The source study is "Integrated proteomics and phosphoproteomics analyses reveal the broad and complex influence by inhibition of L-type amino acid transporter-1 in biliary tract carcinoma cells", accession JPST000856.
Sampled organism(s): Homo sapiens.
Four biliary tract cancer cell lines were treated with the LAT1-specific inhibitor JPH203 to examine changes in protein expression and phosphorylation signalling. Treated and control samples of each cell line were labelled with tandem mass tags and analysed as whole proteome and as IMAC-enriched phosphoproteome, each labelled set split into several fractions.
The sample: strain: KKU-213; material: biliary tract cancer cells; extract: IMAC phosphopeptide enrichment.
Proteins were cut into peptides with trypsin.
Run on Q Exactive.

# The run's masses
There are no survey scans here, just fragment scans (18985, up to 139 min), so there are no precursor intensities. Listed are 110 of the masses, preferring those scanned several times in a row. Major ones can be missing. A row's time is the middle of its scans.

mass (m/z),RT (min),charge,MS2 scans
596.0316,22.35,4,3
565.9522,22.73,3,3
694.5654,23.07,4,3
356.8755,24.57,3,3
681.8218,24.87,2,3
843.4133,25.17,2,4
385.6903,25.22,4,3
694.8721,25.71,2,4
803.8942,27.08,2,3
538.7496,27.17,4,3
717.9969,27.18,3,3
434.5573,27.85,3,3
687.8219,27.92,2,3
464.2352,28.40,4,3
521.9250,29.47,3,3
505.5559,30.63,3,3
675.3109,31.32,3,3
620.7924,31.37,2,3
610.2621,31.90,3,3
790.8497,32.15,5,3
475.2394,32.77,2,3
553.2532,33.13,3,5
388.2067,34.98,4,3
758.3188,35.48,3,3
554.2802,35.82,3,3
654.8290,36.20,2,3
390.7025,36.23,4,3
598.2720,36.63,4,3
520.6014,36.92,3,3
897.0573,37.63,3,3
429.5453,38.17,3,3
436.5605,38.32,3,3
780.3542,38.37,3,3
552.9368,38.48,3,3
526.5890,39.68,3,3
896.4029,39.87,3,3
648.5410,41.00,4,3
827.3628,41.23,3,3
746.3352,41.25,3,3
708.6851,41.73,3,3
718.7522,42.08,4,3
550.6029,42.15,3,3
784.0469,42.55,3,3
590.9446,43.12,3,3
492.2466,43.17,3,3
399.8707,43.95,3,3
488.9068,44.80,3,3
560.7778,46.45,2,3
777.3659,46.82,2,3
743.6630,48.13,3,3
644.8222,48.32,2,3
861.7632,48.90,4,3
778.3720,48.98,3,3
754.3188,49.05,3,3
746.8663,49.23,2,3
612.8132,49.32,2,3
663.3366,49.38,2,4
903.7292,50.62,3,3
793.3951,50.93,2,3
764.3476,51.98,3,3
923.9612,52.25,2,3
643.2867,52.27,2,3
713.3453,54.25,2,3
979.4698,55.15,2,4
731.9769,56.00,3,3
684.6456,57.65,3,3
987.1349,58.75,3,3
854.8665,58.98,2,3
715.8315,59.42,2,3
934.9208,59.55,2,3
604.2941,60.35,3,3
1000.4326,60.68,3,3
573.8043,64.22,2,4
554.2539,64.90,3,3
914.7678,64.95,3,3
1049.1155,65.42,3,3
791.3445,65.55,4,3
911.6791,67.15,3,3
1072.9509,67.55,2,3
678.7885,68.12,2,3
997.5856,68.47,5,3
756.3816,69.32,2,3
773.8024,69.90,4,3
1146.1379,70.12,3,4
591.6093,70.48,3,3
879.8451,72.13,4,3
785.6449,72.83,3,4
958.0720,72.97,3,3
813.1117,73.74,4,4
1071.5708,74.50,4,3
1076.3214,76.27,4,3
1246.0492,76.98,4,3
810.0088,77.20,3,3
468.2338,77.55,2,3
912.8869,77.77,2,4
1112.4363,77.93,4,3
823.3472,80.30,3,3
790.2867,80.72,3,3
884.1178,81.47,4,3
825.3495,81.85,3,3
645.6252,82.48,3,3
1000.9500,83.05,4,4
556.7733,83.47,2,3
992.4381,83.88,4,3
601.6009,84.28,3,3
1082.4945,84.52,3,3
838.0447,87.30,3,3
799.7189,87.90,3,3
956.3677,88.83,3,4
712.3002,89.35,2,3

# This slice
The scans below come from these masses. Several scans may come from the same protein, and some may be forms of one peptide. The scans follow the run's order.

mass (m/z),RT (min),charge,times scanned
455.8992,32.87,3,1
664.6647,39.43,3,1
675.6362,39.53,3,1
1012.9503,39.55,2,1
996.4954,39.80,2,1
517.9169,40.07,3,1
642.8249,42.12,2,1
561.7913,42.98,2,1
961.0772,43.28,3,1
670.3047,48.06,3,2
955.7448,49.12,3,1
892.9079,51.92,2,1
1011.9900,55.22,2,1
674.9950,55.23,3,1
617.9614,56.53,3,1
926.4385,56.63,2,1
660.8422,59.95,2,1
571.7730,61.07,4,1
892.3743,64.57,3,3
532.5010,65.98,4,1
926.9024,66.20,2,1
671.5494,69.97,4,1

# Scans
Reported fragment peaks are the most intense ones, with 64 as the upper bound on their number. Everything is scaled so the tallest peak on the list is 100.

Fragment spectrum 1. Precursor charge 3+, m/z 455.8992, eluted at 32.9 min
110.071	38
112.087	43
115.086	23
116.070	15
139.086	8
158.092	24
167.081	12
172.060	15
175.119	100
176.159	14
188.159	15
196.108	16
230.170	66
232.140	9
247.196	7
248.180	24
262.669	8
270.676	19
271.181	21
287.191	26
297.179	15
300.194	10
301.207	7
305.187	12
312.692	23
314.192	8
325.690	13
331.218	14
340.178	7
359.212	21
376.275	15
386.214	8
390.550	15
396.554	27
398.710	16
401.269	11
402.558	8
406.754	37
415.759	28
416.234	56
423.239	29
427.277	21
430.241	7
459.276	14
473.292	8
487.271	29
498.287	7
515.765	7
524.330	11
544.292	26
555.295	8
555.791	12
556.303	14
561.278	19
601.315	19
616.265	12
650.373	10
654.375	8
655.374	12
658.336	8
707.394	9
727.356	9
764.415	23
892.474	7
Proposed peptides:
- [TMT6plex]-EGAGGGS[Phospho]PLRR (0.99)
Matched peaks:
imm(R-NH3): 112.087
y(1)-NH3: 158.092
y(1): 175.119
tag ion: 230.170
y(4)-NH3 2+: 262.669
y(4) 2+: 271.181
y(2)-NH3: 314.192
y(2): 331.218
b(1): 359.212
b(2): 416.234
prec-H3PO4 3+: 423.239
y(3)-NH3: 427.277
a(3): 459.276
b(3): 487.271
y(4)-NH3: 524.330
b(4): 544.292
b(5): 601.315
b(6): 658.336
b(7)-H3PO4: 727.356

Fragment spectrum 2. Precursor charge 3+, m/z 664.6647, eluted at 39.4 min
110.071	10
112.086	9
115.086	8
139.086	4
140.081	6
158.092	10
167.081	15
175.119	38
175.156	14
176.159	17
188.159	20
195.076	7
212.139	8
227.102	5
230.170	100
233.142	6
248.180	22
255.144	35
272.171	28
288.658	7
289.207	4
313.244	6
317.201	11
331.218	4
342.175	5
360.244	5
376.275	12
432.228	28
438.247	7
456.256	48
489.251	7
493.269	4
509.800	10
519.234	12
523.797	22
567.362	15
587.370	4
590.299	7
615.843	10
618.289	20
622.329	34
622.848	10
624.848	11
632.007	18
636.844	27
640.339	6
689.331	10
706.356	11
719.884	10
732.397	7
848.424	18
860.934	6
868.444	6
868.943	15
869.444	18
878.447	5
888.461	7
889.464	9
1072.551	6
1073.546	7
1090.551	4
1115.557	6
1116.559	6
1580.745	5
Proposed peptides:
- [TMT6plex]-SDGEAK[TMT6plex]PEPS[Phospho]PSPR (0.99)
Matched peaks:
imm(R-NH3): 112.086
y(1)-NH3: 158.092
y(1): 175.119
internal PE: 227.102
tag ion: 230.170
y(2)-NH3: 255.144
y(2): 272.171
a(1): 289.207
b(1): 317.201
y(3)-NH3: 342.175
b(2): 432.228
y(4)-H2O: 438.247
y(4): 456.256
b(3): 489.251
b(6) 2+: 523.797
a(4): 590.299
b(4): 618.289
y(6)-H3PO4: 622.329
prec-H3PO4 3+: 632.007
b(8) 2+: 636.844
b(5): 689.331
b(10)-H3PO4 2+: 719.884
y(8)-H3PO4: 848.424

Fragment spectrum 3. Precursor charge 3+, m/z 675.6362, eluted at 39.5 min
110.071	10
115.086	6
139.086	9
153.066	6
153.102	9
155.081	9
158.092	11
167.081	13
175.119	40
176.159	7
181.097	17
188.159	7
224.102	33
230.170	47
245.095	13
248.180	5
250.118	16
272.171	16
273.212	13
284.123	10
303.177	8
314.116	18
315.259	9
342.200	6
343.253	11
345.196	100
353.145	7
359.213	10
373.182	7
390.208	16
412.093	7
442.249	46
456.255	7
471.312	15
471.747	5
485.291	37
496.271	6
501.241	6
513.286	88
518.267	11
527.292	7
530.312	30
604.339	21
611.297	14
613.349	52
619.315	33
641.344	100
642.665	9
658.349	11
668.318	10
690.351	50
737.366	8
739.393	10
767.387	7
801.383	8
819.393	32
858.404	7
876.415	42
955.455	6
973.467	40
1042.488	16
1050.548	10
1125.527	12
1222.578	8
Proposed peptides:
- [TMT6plex]-DPAQPM[Oxidation]S[Phospho]PGEATQSGAR (0.99)
Matched peaks:
internal PG: 155.081
y(1)-NH3: 158.092
y(1): 175.119
tag ion: 230.170
internal PM[Oxidation]: 245.095
internal PGE: 284.123
y(3): 303.177
b(1): 345.196
y(4)-NH3: 373.182
y(4): 390.208
internal PM[Oxidation]S[Phospho]: 412.093
b(2): 442.249
a(3): 485.291
y(5)-NH3: 501.241
b(3): 513.286
y(5): 518.267
a(4): 613.349
y(6): 619.315
b(4): 641.344
y(7): 690.351
y(8)-H2O: 801.383
y(8): 819.393
y(9)-H2O: 858.404
y(9): 876.415
y(10)-H2O: 955.455
y(10): 973.467
y(11)-H3PO4: 1042.488

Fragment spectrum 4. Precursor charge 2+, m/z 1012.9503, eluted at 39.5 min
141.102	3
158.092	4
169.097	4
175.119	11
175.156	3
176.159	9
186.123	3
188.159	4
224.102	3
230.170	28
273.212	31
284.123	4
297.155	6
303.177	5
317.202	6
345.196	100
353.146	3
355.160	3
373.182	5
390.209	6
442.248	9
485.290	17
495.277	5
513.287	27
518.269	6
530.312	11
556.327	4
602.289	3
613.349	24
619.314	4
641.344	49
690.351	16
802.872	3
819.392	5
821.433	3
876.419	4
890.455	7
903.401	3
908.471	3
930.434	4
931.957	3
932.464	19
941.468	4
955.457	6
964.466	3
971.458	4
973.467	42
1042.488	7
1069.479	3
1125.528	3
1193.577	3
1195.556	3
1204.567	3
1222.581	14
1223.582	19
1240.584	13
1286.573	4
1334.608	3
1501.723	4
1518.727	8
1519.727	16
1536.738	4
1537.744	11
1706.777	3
The same neutral mass as scan 3, in a different charge state and at about the same time. Shared peaks include that scan's y(3), y(4), y(5), y(6), y(7), y(8), y(9) and y(10).
Proposed peptides:
- [TMT6plex]-DPAQPM[Oxidation]S[Phospho]PGEATQSGAR (0.99)
Matched peaks:
internal PA-CO: 141.102
y(1)-NH3: 158.092
internal PA: 169.097
y(1): 175.119
tag ion: 230.170
internal PGE: 284.123
internal PAQ: 297.155
y(3): 303.177
a(1): 317.202
b(1): 345.196
internal PGEA: 355.160
y(4)-NH3: 373.182
y(4): 390.209
b(2): 442.248
a(3): 485.290
b(3)-H2O: 495.277
b(3): 513.287
y(5): 518.269
y(6)-NH3: 602.289
a(4): 613.349
y(6): 619.314
b(4): 641.344
y(7): 690.351
y(8): 819.392
b(6)-CH4SO: 821.433
y(9): 876.419
y(10)-H2O: 955.457
y(10): 973.467
y(11)-H3PO4: 1042.488
y(13)-H3PO4: 1286.573

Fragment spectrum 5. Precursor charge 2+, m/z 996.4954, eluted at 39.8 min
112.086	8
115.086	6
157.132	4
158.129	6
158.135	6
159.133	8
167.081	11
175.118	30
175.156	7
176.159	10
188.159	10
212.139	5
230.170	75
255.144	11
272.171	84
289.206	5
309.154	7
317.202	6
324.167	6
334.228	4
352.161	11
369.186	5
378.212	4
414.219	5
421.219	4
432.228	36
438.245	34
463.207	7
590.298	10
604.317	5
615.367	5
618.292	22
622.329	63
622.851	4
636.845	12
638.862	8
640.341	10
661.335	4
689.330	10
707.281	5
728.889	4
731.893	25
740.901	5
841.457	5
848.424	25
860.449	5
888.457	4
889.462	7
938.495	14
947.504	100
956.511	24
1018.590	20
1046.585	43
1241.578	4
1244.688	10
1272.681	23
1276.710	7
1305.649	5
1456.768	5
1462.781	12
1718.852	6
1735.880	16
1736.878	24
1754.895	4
The same neutral mass as scan 2, at another charge and at about the same time. A modification may sit on another residue here, which would move the fragments between the two sites. Shared peaks include that scan's b(1), b(2), b(4), b(5), b(8) 2+, y(1) and y(2).
Proposed peptides:
- [TMT6plex]-SDGEAK[TMT6plex]PEPSPS[Phospho]PR (0.99)
Matched peaks:
imm(R-NH3): 112.086
y(1): 175.118
tag ion: 230.170
y(2)-NH3: 255.144
y(2): 272.171
a(1): 289.206
b(1): 317.202
b(2)-H2O: 414.219
b(2): 432.228
y(4)-H3PO4: 438.245
a(4): 590.298
internal GEAK[TMT6plex]: 615.367
b(4): 618.292
y(6)-H3PO4: 622.329
b(8) 2+: 636.845
y(10)-H3PO4 2+: 638.862
a(5): 661.335
b(5): 689.330
b(10) 2+: 728.889
y(12)-H3PO4 2+: 731.893
y(8)-H3PO4: 848.424
b(13)-H3PO4 2+: 860.449
prec-H3PO4 2+: 947.504
a(6): 1018.590
b(6): 1046.585
a(8): 1244.688
b(8): 1272.681
y(10)-H3PO4: 1276.710
b(10): 1456.768
y(12)-H3PO4: 1462.781

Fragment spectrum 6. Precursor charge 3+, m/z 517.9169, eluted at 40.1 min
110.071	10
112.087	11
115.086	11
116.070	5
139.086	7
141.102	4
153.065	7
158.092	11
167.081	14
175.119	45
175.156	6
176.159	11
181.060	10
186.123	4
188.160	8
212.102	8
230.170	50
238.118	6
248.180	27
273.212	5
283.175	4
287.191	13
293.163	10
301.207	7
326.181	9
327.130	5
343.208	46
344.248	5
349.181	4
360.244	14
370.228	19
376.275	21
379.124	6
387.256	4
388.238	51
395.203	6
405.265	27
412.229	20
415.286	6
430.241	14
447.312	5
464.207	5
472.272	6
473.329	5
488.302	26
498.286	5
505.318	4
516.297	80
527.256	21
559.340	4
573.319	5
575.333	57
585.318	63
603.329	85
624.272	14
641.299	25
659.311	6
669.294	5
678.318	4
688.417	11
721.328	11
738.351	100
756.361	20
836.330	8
Proposed peptides:
- [TMT6plex]-GTQSIPNDS[Phospho]PAR (0.98)
Matched peaks:
imm(R-NH3): 112.087
y(1)-NH3: 158.092
y(1): 175.119
internal PN: 212.102
tag ion: 230.170
b(1): 287.191
y(3)-NH3: 326.181
internal PND: 327.130
y(3): 343.208
a(2): 360.244
b(2)-H2O: 370.228
b(2): 388.238
y(4)-H3PO4: 412.229
a(3): 488.302
b(3)-H2O: 498.286
b(3): 516.297
y(5)-H3PO4: 527.256
a(4): 575.333
b(4)-H2O: 585.318
b(4): 603.329
y(11)-H2O 2+: 624.272
y(6)-H3PO4: 641.299
y(7)-H3PO4: 738.351
y(7): 836.330

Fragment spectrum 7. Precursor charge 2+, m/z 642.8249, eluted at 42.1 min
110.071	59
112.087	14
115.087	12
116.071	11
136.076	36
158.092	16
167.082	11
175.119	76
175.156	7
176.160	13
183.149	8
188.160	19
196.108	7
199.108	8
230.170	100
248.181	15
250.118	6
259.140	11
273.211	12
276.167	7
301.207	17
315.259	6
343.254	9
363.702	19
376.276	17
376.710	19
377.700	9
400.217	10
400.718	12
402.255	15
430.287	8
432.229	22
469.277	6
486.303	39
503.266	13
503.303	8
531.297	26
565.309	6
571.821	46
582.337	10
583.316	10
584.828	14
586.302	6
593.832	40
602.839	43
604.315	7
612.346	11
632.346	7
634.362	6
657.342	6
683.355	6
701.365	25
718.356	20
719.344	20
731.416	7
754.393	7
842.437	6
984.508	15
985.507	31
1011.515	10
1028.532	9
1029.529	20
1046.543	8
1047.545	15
Proposed peptides:
- [TMT6plex]-ATETS[Phospho]PLTR (0.98)
Matched peaks:
imm(R-NH3): 112.087
y(1)-NH3: 158.092
y(1): 175.119
tag ion: 230.170
y(2)-NH3: 259.140
a(1): 273.211
y(2): 276.167
b(1): 301.207
b(2): 402.255
y(4)-NH3: 469.277
y(4): 486.303
a(3): 503.303
b(3): 531.297
prec-H3PO4 2+: 593.832
b(4): 632.346
b(5)-H3PO4: 701.365

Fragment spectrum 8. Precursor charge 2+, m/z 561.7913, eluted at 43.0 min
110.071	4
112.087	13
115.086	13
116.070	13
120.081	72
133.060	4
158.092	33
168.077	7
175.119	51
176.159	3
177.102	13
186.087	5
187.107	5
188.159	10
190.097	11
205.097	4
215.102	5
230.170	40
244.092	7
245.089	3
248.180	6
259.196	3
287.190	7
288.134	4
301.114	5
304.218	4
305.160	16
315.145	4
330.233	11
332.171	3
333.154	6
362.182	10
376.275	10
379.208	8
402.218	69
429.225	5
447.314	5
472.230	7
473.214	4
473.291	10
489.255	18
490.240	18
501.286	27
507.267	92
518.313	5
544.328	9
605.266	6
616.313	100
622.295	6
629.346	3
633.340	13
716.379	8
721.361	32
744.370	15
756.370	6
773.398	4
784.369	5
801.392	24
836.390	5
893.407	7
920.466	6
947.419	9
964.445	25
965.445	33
Proposed peptides:
- [TMT6plex]-GDVDQGFR (0.99)
Matched peaks:
imm(R-NH3): 112.087
imm(F): 120.081
y(1)-NH3: 158.092
y(1): 175.119
internal GF-CO: 177.102
internal QG: 186.087
internal DV-CO: 187.107
internal GF: 205.097
internal DV: 215.102
tag ion: 230.170
internal DQ: 244.092
a(1): 259.196
b(1): 287.190
internal DQG: 301.114
y(2)-NH3: 305.160
internal QGF: 333.154
y(3)-NH3: 362.182
y(3): 379.208
b(2): 402.218
a(3): 473.291
y(4)-H2O: 489.255
y(4)-NH3: 490.240
b(3): 501.286
y(4): 507.267
y(5)-NH3: 605.266
b(4): 616.313
y(5): 622.295
a(5): 716.379
y(6): 721.361
b(5): 744.370
a(6): 773.398
b(6)-NH3: 784.369
b(6): 801.392
y(7): 836.390

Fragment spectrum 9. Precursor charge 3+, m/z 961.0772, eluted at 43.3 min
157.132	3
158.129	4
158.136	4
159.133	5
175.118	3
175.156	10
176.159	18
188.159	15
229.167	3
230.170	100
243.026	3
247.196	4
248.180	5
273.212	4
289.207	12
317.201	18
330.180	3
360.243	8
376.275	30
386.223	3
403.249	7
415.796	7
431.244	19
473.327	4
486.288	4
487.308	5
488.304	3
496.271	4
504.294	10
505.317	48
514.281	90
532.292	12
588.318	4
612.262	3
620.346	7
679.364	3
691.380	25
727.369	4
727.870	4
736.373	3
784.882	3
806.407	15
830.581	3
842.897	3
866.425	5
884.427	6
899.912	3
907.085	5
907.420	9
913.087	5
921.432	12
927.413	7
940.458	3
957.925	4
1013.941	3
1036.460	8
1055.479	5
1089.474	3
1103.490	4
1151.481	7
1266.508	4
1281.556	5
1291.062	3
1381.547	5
Proposed peptides:
- [TMT6plex]-SNT[Phospho]PM[Oxidation]GDK[TMT6plex]DDDDDDDADEK[TMT6plex] (0.99)
Matched peaks:
tag ion: 230.170
a(1): 289.207
b(1): 317.201
y(1): 376.275
a(2): 403.249
b(2): 431.244
y(2)-H2O: 487.308
y(2): 505.317
b(3)-H3PO4: 514.281
internal DK[TMT6plex]D: 588.318
b(3): 612.262
y(3): 620.346
y(4): 691.380
y(5): 806.407
y(6): 921.432
y(12) 2+: 927.413
y(7): 1036.460
y(8): 1151.481
y(9): 1266.508
y(10): 1381.547

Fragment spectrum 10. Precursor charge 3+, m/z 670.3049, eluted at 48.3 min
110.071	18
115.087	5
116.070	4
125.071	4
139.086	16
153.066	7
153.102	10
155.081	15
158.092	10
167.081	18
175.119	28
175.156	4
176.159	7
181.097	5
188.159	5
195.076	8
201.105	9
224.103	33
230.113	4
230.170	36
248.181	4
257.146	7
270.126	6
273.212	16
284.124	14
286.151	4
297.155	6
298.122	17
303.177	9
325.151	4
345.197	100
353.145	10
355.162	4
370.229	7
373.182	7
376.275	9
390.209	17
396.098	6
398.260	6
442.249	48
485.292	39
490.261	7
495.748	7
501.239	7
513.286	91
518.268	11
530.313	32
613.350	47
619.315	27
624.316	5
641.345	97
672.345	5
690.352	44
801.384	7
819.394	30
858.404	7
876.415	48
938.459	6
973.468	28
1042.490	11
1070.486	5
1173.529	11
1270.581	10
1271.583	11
Relative to scan 4, this peptide measures about 15.99 Da lighter. The peaks in common include scan 4's y(3), y(4), y(5), y(6), y(7), y(8), y(9) and y(10).
Proposed peptides:
- [TMT6plex]-DPAQPMS[Phospho]PGEATQSGAR (0.99)
Matched peaks:
internal PG: 155.081
y(1)-NH3: 158.092
y(1): 175.119
internal TQ: 230.113
tag ion: 230.170
internal PGE: 284.124
y(3)-NH3: 286.151
internal PAQ: 297.155
y(3): 303.177
b(1): 345.197
internal PGEA: 355.162
y(4)-NH3: 373.182
y(4): 390.209
internal PMS[Phospho]: 396.098
b(2): 442.249
a(3): 485.292
y(5)-NH3: 501.239
b(3): 513.286
y(5): 518.268
a(4): 613.350
y(6): 619.315
b(4)-NH3: 624.316
b(4): 641.345
y(7)-H2O: 672.345
y(7): 690.352
y(8)-H2O: 801.384
y(8): 819.394
y(9)-H2O: 858.404
y(9): 876.415
b(7)-H3PO4: 938.459
y(10): 973.468
y(11)-H3PO4: 1042.490
y(12)-H3PO4: 1173.529
y(13)-H3PO4: 1270.581
y(13)-H3PO4 M+1: 1271.583

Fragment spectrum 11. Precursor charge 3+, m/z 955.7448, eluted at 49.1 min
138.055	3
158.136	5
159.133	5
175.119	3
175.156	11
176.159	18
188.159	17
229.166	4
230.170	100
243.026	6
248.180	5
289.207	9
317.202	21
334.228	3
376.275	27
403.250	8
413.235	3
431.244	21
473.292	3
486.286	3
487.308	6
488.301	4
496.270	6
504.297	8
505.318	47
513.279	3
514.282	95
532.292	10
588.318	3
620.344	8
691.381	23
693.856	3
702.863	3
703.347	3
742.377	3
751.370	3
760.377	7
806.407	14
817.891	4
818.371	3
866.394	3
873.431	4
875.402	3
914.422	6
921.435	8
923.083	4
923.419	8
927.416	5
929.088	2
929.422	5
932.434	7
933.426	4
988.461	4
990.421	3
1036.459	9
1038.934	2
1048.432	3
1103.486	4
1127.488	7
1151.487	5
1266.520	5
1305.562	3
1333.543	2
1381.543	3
Compared with scan 9, this peptide measures about 16.00 Da lighter. The peaks in common include that scan's y(4), y(5), y(6), y(7), y(8), y(9), y(10) and y(12) 2+.
Proposed peptides:
- [TMT6plex]-SNT[Phospho]PMGDK[TMT6plex]DDDDDDDADEK[TMT6plex] (0.99)
Matched peaks:
tag ion: 230.170
a(1): 289.207
b(1): 317.202
y(1): 376.275
a(2): 403.250
b(2)-H2O: 413.235
b(2): 431.244
internal DK[TMT6plex]: 473.292
y(2)-H2O: 487.308
y(2): 505.318
b(3)-H3PO4: 514.282
internal DK[TMT6plex]D: 588.318
y(3): 620.344
y(4): 691.381
b(9)-H3PO4 2+: 693.856
internal DK[TMT6plex]DD: 703.347
b(5)-H3PO4: 742.377
b(10)-H3PO4 2+: 751.370
y(5): 806.407
b(12)-H3PO4 2+: 866.394
internal PMGDK[TMT6plex]D: 873.431
b(7)-H3PO4: 914.422
y(6): 921.435
prec-H3PO4 3+: 923.083
prec-H3PO4 3+ M+1: 923.419
y(12) 2+: 927.416
y(7): 1036.459
b(15)-H3PO4 2+: 1038.934
y(16) 2+: 1127.488
y(8): 1151.487
y(9): 1266.520
y(10): 1381.543

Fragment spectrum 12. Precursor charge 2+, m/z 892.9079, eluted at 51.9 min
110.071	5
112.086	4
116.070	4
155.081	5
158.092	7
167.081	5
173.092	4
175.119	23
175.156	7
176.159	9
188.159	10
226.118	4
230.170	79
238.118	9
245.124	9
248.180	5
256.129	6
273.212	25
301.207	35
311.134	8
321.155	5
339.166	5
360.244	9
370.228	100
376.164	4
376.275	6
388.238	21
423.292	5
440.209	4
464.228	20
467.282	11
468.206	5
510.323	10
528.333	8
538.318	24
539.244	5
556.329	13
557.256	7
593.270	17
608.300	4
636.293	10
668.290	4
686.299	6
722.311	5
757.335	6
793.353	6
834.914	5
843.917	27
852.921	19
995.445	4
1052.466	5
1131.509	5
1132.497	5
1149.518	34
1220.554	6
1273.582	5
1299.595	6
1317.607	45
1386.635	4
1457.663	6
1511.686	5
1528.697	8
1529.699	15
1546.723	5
Proposed peptides:
- [TMT6plex]-S[Phospho]AAPPS[Phospho]GPPRAPGPH (0.80)
- [TMT6plex]-AS[Phospho]APPS[Phospho]GPPRAPGPH (0.10)
The order of two neighbouring residues is in doubt.
Matched peaks (best match):
imm(H): 110.071
imm(R-NH3): 112.086
internal APG: 226.118
tag ion: 230.170
b(2)-H3PO4: 370.228
a(2): 440.209
b(2): 468.206
b(4)-H3PO4: 538.318
b(3): 539.244
a(4): 608.300
b(4): 636.293
prec-H3PO4 2+: 843.917
y(10): 1052.466
y(11)-H2O: 1131.509
y(11)-NH3: 1132.497
y(11): 1149.518
y(13)-H2O: 1299.595
y(13): 1317.607
b(12)-H2O: 1457.663

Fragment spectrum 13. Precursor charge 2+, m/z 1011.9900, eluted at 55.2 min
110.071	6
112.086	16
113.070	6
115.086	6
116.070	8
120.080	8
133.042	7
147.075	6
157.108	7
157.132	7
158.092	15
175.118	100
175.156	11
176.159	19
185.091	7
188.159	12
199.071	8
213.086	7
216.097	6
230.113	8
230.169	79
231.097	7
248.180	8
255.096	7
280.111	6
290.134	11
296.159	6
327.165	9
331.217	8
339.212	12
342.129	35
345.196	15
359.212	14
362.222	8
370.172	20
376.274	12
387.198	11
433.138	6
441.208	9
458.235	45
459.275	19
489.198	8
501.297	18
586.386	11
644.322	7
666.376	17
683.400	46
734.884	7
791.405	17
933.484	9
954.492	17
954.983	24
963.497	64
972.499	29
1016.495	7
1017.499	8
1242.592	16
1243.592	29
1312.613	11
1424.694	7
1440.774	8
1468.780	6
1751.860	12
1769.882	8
Proposed peptides:
- [TMT6plex]-DRLS[Phospho]PESQLTEAPDR (0.99)
Matched peaks:
imm(R-NH3): 112.086
y(1)-H2O: 157.108
y(1)-NH3: 158.092
y(1): 175.118
tag ion: 230.169
b(1): 345.196
y(3)-NH3: 370.172
y(3): 387.198
y(4)-NH3: 441.208
y(4): 458.235
b(2): 501.297
a(3): 586.386
b(4)-H3PO4: 683.400
y(9): 1016.495
y(9) M+1: 1017.499
y(11): 1242.592
y(13)-H3PO4: 1424.694

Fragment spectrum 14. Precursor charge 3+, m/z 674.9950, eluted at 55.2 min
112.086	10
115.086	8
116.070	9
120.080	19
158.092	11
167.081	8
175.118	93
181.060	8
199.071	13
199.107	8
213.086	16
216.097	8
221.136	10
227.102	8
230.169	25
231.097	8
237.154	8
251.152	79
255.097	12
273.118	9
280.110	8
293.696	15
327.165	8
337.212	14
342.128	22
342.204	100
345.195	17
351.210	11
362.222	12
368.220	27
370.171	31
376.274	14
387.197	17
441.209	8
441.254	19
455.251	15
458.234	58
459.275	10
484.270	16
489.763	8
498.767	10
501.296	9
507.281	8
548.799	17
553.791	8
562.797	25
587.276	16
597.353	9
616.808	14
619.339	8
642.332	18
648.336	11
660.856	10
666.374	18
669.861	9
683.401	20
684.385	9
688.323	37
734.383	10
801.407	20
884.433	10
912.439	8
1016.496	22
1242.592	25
The same neutral mass as scan 13, at another charge and at about the same time. The peaks in common include scan 13's b(1), b(2), y(1), y(3), y(4), y(9) and y(11).
Proposed peptides:
- [TMT6plex]-DRLS[Phospho]PESQLTEAPDR (0.99)
Matched peaks:
imm(R-NH3): 112.086
y(1)-NH3: 158.092
y(1): 175.118
internal PE-CO: 199.107
internal PD: 213.086
internal SQ: 216.097
internal PE: 227.102
tag ion: 230.169
internal TE: 231.097
b(2) 2+: 251.152
y(2)-NH3: 273.118
b(4)-H3PO4 2+: 342.204
b(1): 345.195
y(3)-NH3: 370.171
y(3): 387.197
y(4)-NH3: 441.209
b(6)-H3PO4 2+: 455.251
y(4): 458.234
b(2)-NH3: 484.270
b(7)-H3PO4 2+: 498.767
b(2): 501.296
b(8)-H3PO4 2+: 562.797
y(5): 587.276
b(3)-NH3: 597.353
b(9)-H3PO4 2+: 619.339
prec-H3PO4 3+: 642.332
b(10)-H3PO4 2+: 669.861
b(4)-H3PO4: 683.401
y(6): 688.323
b(11)-H3PO4 2+: 734.383
y(7): 801.407
y(8)-NH3: 912.439
y(9): 1016.496
y(11): 1242.592

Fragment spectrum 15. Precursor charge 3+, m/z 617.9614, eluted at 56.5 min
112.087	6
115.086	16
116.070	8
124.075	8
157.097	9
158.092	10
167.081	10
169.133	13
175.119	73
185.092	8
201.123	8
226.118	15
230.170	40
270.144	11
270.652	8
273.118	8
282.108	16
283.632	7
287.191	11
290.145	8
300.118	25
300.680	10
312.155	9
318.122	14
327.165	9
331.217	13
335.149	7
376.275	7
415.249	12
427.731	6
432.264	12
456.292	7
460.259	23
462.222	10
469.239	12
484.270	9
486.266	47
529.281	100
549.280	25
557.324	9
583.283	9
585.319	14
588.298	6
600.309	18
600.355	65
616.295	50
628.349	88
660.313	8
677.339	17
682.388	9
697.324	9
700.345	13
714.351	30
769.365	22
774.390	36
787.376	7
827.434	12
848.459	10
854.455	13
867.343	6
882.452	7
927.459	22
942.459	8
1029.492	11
Proposed peptides:
- [TMT6plex]-TES[Phospho]VPSDINNPVDR (0.99)
Matched peaks:
imm(R-NH3): 112.087
internal PS-CO: 157.097
y(1)-NH3: 158.092
internal PS-H2O: 167.081
y(1): 175.119
internal PS: 185.092
tag ion: 230.170
y(2)-NH3: 273.118
internal PSD-H2O: 282.108
y(2): 290.145
internal PSD: 300.118
internal PVD: 312.155
b(1): 331.217
a(2): 432.264
b(2): 460.259
y(4)-NH3: 469.239
y(4): 486.266
b(3)-H3PO4: 529.281
y(5)-NH3: 583.283
y(5): 600.309
b(4)-H3PO4: 628.349
y(6)-NH3: 697.324
y(6): 714.351
y(7): 827.434
b(7)-H3PO4: 927.459
y(8): 942.459
y(9): 1029.492

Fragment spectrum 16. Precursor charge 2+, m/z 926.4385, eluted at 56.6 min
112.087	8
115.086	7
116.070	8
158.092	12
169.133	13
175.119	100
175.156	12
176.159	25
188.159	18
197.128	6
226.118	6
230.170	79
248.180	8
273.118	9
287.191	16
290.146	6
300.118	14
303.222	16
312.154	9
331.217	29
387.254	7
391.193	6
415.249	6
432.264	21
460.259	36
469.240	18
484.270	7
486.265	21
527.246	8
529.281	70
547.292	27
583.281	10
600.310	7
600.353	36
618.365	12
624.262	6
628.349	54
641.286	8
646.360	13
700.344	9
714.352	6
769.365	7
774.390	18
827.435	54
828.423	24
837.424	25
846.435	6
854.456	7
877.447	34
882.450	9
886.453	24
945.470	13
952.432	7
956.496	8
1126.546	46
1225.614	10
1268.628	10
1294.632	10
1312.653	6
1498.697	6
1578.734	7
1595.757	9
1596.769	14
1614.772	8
Same neutral mass as scan 15, in a different charge state and at about the same time. The peaks in common include that scan's b(1), b(2), y(1), y(2), y(4), y(5), y(6) and y(7).
Proposed peptides:
- [TMT6plex]-TES[Phospho]VPSDINNPVDR (0.85)
- [TMT6plex]-TESVPS[Phospho]DINNPVDR (0.10)
These differ only in where the modification sits.
Matched peaks (best match):
imm(R-NH3): 112.087
y(1)-NH3: 158.092
internal VP-CO: 169.133
y(1): 175.119
internal VP: 197.128
tag ion: 230.170
y(2)-NH3: 273.118
y(2): 290.146
internal PSD: 300.118
a(1): 303.222
internal PVD: 312.154
b(1): 331.217
a(2): 432.264
b(2): 460.259
y(4)-NH3: 469.240
y(4): 486.265
internal PSDIN: 527.246
b(3)-H3PO4: 529.281
y(5)-NH3: 583.281
y(5): 600.310
b(4)-H3PO4: 628.349
internal PSDINN: 641.286
y(6): 714.352
y(7): 827.435
prec-H3PO4 2+: 877.447
y(10): 1126.546
y(11): 1225.614
b(10)-H3PO4: 1268.628
y(12)-H3PO4: 1294.632

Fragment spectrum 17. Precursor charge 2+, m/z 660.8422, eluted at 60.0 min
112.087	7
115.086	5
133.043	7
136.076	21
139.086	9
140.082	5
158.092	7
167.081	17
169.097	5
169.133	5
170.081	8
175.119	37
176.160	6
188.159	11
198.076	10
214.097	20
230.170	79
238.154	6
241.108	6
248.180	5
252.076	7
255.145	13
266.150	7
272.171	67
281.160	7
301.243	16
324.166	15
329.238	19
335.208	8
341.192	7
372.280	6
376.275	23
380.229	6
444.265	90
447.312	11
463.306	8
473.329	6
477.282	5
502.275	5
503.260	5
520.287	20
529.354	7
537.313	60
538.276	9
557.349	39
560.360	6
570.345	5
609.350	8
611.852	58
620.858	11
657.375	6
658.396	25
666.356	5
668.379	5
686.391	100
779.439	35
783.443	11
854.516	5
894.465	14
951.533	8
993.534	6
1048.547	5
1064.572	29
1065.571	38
Proposed peptides:
- [TMT6plex]-VDLEPVS[Phospho]PR (0.99)
Matched peaks:
imm(R-NH3): 112.087
y(1)-NH3: 158.092
y(1): 175.119
tag ion: 230.170
y(2)-NH3: 255.145
y(2): 272.171
a(1): 301.243
b(1): 329.238
y(3)-H3PO4: 341.192
b(2): 444.265
a(3): 529.354
y(5)-H3PO4: 537.313
b(3): 557.349
prec-H3PO4 2+: 611.852
a(4): 658.396
y(6)-H3PO4: 666.356
b(4)-H2O: 668.379
b(4): 686.391
y(7)-H3PO4: 779.439
b(5): 783.443
y(8)-H3PO4: 894.465
b(7)-H3PO4: 951.533

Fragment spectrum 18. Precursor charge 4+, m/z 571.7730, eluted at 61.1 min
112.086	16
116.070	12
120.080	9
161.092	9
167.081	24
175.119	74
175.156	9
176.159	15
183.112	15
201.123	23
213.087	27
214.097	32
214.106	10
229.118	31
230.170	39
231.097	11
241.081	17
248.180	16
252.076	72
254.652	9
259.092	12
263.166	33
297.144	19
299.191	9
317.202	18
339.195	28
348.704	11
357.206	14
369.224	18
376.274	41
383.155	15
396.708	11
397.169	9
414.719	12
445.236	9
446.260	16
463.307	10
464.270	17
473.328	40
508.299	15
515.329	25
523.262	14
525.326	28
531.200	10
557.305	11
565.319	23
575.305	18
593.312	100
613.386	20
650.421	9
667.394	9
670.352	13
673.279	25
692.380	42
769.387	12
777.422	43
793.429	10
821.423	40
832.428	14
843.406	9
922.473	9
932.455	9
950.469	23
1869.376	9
Proposed peptides:
- [TMT6plex]-SFEVEEVET[Phospho]PN[Deamidated]STPPRR (0.80)
- [TMT6plex]-SFEVEEVET[Phospho]PNSTPPRR as its M+1 isotope (0.05)
The extra dalton could be deamidation or an isotope peak.
Matched peaks (best match):
imm(R-NH3): 112.086
imm(F): 120.080
y(1): 175.119
tag ion: 230.170
y(4)-NH3 2+: 254.652
y(4) 2+: 263.166
b(1): 317.202
y(6) 2+: 357.206
y(7) 2+: 414.719
b(2)-H2O: 446.260
b(2): 464.270
y(4)-NH3: 508.299
y(4): 525.326
a(3): 565.319
b(3)-H2O: 575.305
b(3): 593.312
b(4): 692.380
a(5): 793.429
b(5): 821.423
a(6): 922.473
b(6)-H2O: 932.455
b(6): 950.469

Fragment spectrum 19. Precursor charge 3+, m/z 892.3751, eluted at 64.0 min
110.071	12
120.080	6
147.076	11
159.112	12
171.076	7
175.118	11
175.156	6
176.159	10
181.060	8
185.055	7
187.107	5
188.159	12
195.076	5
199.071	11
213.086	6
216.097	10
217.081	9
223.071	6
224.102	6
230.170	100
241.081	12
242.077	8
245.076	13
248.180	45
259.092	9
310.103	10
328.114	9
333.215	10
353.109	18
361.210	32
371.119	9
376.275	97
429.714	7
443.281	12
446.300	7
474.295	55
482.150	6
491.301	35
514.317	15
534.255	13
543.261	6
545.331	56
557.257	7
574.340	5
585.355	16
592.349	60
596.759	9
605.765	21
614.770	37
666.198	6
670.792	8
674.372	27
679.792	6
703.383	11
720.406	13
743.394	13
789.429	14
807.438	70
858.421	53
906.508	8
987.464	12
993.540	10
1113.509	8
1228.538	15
Proposed peptides:
- [TMT6plex]-MLAES[Phospho]DES[Phospho]GDEESVSQTDK[TMT6plex] (0.95)
Matched peaks:
internal SV-CO: 159.112
internal SV: 187.107
internal ES-H2O: 199.071
internal SQ: 216.097
internal ES: 217.081
tag ion: 230.170
internal EE-H2O: 241.081
internal DE: 245.076
internal EE: 259.092
a(1): 333.215
b(1): 361.210
y(1): 376.275
a(2): 446.300
b(2): 474.295
y(2): 491.301
b(3): 545.331
y(3)-H2O: 574.340
y(3): 592.349
b(4): 674.372
y(4)-NH3: 703.383
y(4): 720.406
b(5)-H3PO4: 743.394
y(5)-H2O: 789.429
y(5): 807.438
b(6)-H3PO4: 858.421
y(6): 906.508
b(7)-H3PO4: 987.464
y(7): 993.540

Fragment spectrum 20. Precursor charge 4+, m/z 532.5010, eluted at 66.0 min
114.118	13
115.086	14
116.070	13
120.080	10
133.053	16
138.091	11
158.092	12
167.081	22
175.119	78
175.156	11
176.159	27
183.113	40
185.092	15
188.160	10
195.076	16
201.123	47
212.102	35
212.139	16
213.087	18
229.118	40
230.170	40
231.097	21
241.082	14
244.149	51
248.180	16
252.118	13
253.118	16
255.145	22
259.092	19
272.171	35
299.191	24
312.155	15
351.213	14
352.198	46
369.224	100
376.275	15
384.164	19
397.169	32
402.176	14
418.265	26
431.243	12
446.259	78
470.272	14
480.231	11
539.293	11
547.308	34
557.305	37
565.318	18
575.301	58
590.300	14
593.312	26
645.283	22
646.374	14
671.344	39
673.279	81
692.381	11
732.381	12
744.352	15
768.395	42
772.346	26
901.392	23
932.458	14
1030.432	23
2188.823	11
Proposed peptides:
- [TMT6plex]-S[Phospho]FEVEEVETPNSTPPR (0.99)
Matched peaks:
imm(F): 120.080
y(1)-NH3: 158.092
y(1): 175.119
internal EV-CO: 201.123
internal PN: 212.102
internal ET-H2O: 213.087
internal EV: 229.118
tag ion: 230.170
internal ET: 231.097
internal EE-H2O: 241.082
y(2)-NH3: 255.145
internal EE: 259.092
y(2): 272.171
y(3)-H2O: 351.213
y(3)-NH3: 352.198
y(3): 369.224
b(1): 397.169
b(2)-H3PO4: 446.259
y(4): 470.272
y(5)-H2O: 539.293
y(5): 557.305
b(3)-H3PO4: 575.301
a(3): 645.283
y(6): 671.344
b(3): 673.279
a(4): 744.352
y(7): 768.395
b(4): 772.346
b(5): 901.392
b(6)-H3PO4: 932.458
b(6): 1030.432

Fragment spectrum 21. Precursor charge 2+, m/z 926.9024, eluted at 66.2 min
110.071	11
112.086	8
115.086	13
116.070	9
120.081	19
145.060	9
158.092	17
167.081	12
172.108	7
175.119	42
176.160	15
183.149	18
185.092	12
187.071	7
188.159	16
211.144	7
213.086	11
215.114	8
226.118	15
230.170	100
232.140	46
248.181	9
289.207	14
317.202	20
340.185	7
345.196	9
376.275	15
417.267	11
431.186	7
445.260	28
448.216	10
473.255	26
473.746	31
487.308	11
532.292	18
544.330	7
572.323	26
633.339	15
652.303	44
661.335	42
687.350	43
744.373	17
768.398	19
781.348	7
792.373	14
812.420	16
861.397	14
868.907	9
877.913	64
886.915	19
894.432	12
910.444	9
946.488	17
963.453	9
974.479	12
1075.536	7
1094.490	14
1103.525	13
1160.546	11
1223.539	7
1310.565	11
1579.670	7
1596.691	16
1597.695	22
Proposed peptides:
- [TMT6plex]-SQSEMS[Phospho]LEGFSEGR (0.99)
Matched peaks:
imm(R-NH3): 112.086
imm(F): 120.081
y(1)-NH3: 158.092
y(1): 175.119
internal EG: 187.071
y(2)-NH3: 215.114
tag ion: 230.170
y(2): 232.140
a(1): 289.207
b(1): 317.202
a(2): 417.267
y(4)-NH3: 431.186
b(2): 445.260
y(4): 448.216
b(3): 532.292
a(4): 633.339
y(6): 652.303
b(4): 661.335
y(7): 781.348
b(5): 792.373
b(6)-H3PO4: 861.397
prec-H3PO4 2+: 877.913
y(8): 894.432
y(9)-H3PO4: 963.453
b(7)-H3PO4: 974.479
y(10)-H3PO4: 1094.490
b(8)-H3PO4: 1103.525
b(9)-H3PO4: 1160.546
y(11)-H3PO4: 1223.539
y(12)-H3PO4: 1310.565

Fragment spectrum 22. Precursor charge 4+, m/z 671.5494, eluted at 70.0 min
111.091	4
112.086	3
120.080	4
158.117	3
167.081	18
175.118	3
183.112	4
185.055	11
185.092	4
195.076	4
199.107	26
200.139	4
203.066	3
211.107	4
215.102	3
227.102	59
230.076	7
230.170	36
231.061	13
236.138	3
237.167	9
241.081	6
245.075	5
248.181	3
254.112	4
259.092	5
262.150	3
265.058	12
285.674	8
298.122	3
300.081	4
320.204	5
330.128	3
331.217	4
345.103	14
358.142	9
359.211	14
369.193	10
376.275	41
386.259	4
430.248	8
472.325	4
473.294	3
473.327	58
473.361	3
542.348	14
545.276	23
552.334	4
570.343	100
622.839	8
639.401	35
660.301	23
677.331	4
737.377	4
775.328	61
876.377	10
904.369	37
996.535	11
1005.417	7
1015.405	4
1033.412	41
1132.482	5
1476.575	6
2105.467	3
Proposed peptides:
- [TMT6plex]-EADDDEEVDDNIPEMPS[Phospho]PK[TMT6plex] (0.99)
Matched peaks:
internal PE-CO: 199.107
internal DD-CO: 203.066
internal VD: 215.102
internal PE: 227.102
internal DN: 230.076
tag ion: 230.170
internal DD: 231.061
y(2) 2+: 237.167
internal EE-H2O: 241.081
internal DE: 245.075
internal EE: 259.092
internal PS[Phospho]: 265.058
y(4)-H3PO4 2+: 320.204
internal VDD: 330.128
a(1): 331.217
internal DDN: 345.103
internal PEM: 358.142
b(1): 359.211
y(4) 2+: 369.193
y(1): 376.275
b(2): 430.248
y(2): 473.327
y(3)-H3PO4: 542.348
b(3): 545.276
y(4)-H3PO4: 639.401
b(4): 660.301
y(4): 737.377
b(5): 775.328
a(6): 876.377
b(6): 904.369
y(7)-H3PO4: 996.535
a(7): 1005.417
b(7)-H2O: 1015.405
b(7): 1033.412
b(8): 1132.482
b(11): 1476.575

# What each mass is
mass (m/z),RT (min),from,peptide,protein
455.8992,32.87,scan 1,[TMT6plex]-EGAGGGS[Phospho]PLRR,NCKAP5L
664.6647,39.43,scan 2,[TMT6plex]-SDGEAK[TMT6plex]PEPS[Phospho]PSPR,DNMT1
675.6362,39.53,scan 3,[TMT6plex]-DPAQPM[Oxidation]S[Phospho]PGEATQSGAR,MYBBP1A
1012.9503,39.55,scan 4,[TMT6plex]-DPAQPM[Oxidation]S[Phospho]PGEATQSGAR,MYBBP1A
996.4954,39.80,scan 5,[TMT6plex]-SDGEAK[TMT6plex]PEPSPS[Phospho]PR,DNMT1
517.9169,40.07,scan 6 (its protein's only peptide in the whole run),[TMT6plex]-GTQSIPNDS[Phospho]PAR,COPRS (rests on one peptide)
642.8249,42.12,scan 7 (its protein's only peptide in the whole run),[TMT6plex]-ATETS[Phospho]PLTR,KIF21B (rests on one peptide)
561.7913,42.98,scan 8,[TMT6plex]-GDVDQGFR,MYBBP1A
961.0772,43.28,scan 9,[TMT6plex]-SNT[Phospho]PM[Oxidation]GDK[TMT6plex]DDDDDDDADEK[TMT6plex],UBR4
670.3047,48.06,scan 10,[TMT6plex]-DPAQPMS[Phospho]PGEATQSGAR,MYBBP1A
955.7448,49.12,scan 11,[TMT6plex]-SNT[Phospho]PMGDK[TMT6plex]DDDDDDDADEK[TMT6plex],UBR4
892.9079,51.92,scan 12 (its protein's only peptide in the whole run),[TMT6plex]-S[Phospho]AAPPS[Phospho]GPPRAPGPH (uncertain),"FMNL3, if the peptide is right (rests on one peptide)"
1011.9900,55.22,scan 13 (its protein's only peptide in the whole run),[TMT6plex]-DRLS[Phospho]PESQLTEAPDR,GFI1 (rests on one peptide)
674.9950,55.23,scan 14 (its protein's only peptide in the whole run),[TMT6plex]-DRLS[Phospho]PESQLTEAPDR,GFI1 (rests on one peptide)
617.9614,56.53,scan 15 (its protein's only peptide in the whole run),[TMT6plex]-TES[Phospho]VPSDINNPVDR,KSR1 (rests on one peptide)
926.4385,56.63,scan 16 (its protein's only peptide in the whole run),[TMT6plex]-TES[Phospho]VPSDINNPVDR (site uncertain),KSR1 (rests on one peptide)
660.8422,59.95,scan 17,[TMT6plex]-VDLEPVS[Phospho]PR,NCKAP5L
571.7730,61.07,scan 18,[TMT6plex]-SFEVEEVET[Phospho]PN[Deamidated]STPPRR (uncertain),SEPTIN9
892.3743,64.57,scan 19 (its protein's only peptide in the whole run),[TMT6plex]-MLAES[Phospho]DES[Phospho]GDEESVSQTDK[TMT6plex],OSBP (rests on one peptide)
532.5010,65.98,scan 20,[TMT6plex]-S[Phospho]FEVEEVETPNSTPPR,SEPTIN9
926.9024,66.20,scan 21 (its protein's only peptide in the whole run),[TMT6plex]-SQSEMS[Phospho]LEGFSEGR,DAGLA (rests on one peptide)
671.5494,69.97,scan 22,[TMT6plex]-EADDDEEVDDNIPEMPS[Phospho]PK[TMT6plex],DNMT1

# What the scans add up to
- Scans 1 and 17: 2 peptides of Nck-associated protein 5-like (NCKAP5L, Q9HCH0). These scans cover residues 761-769 and 942-952 of its 1334 residues.
- Scans 2, 5 and 22: 2 peptides of DNA (cytosine-5)-methyltransferase 1 (DNMT1, P26358). These scans cover residues 143-156 and 698-716 of its 1616 residues.
- Scans 3, 4, 8 and 10: 2 peptides of Myb-binding protein 1A (MYBBP1A, Q9BQG0). These scans cover residues 5-21 and 750-757 of its 1328 residues.
- Scans 18 and 20: 2 peptides of Septin-9 (SEPTIN9, Q9UHD8). These scans cover residues 30-46 of its 586 residues.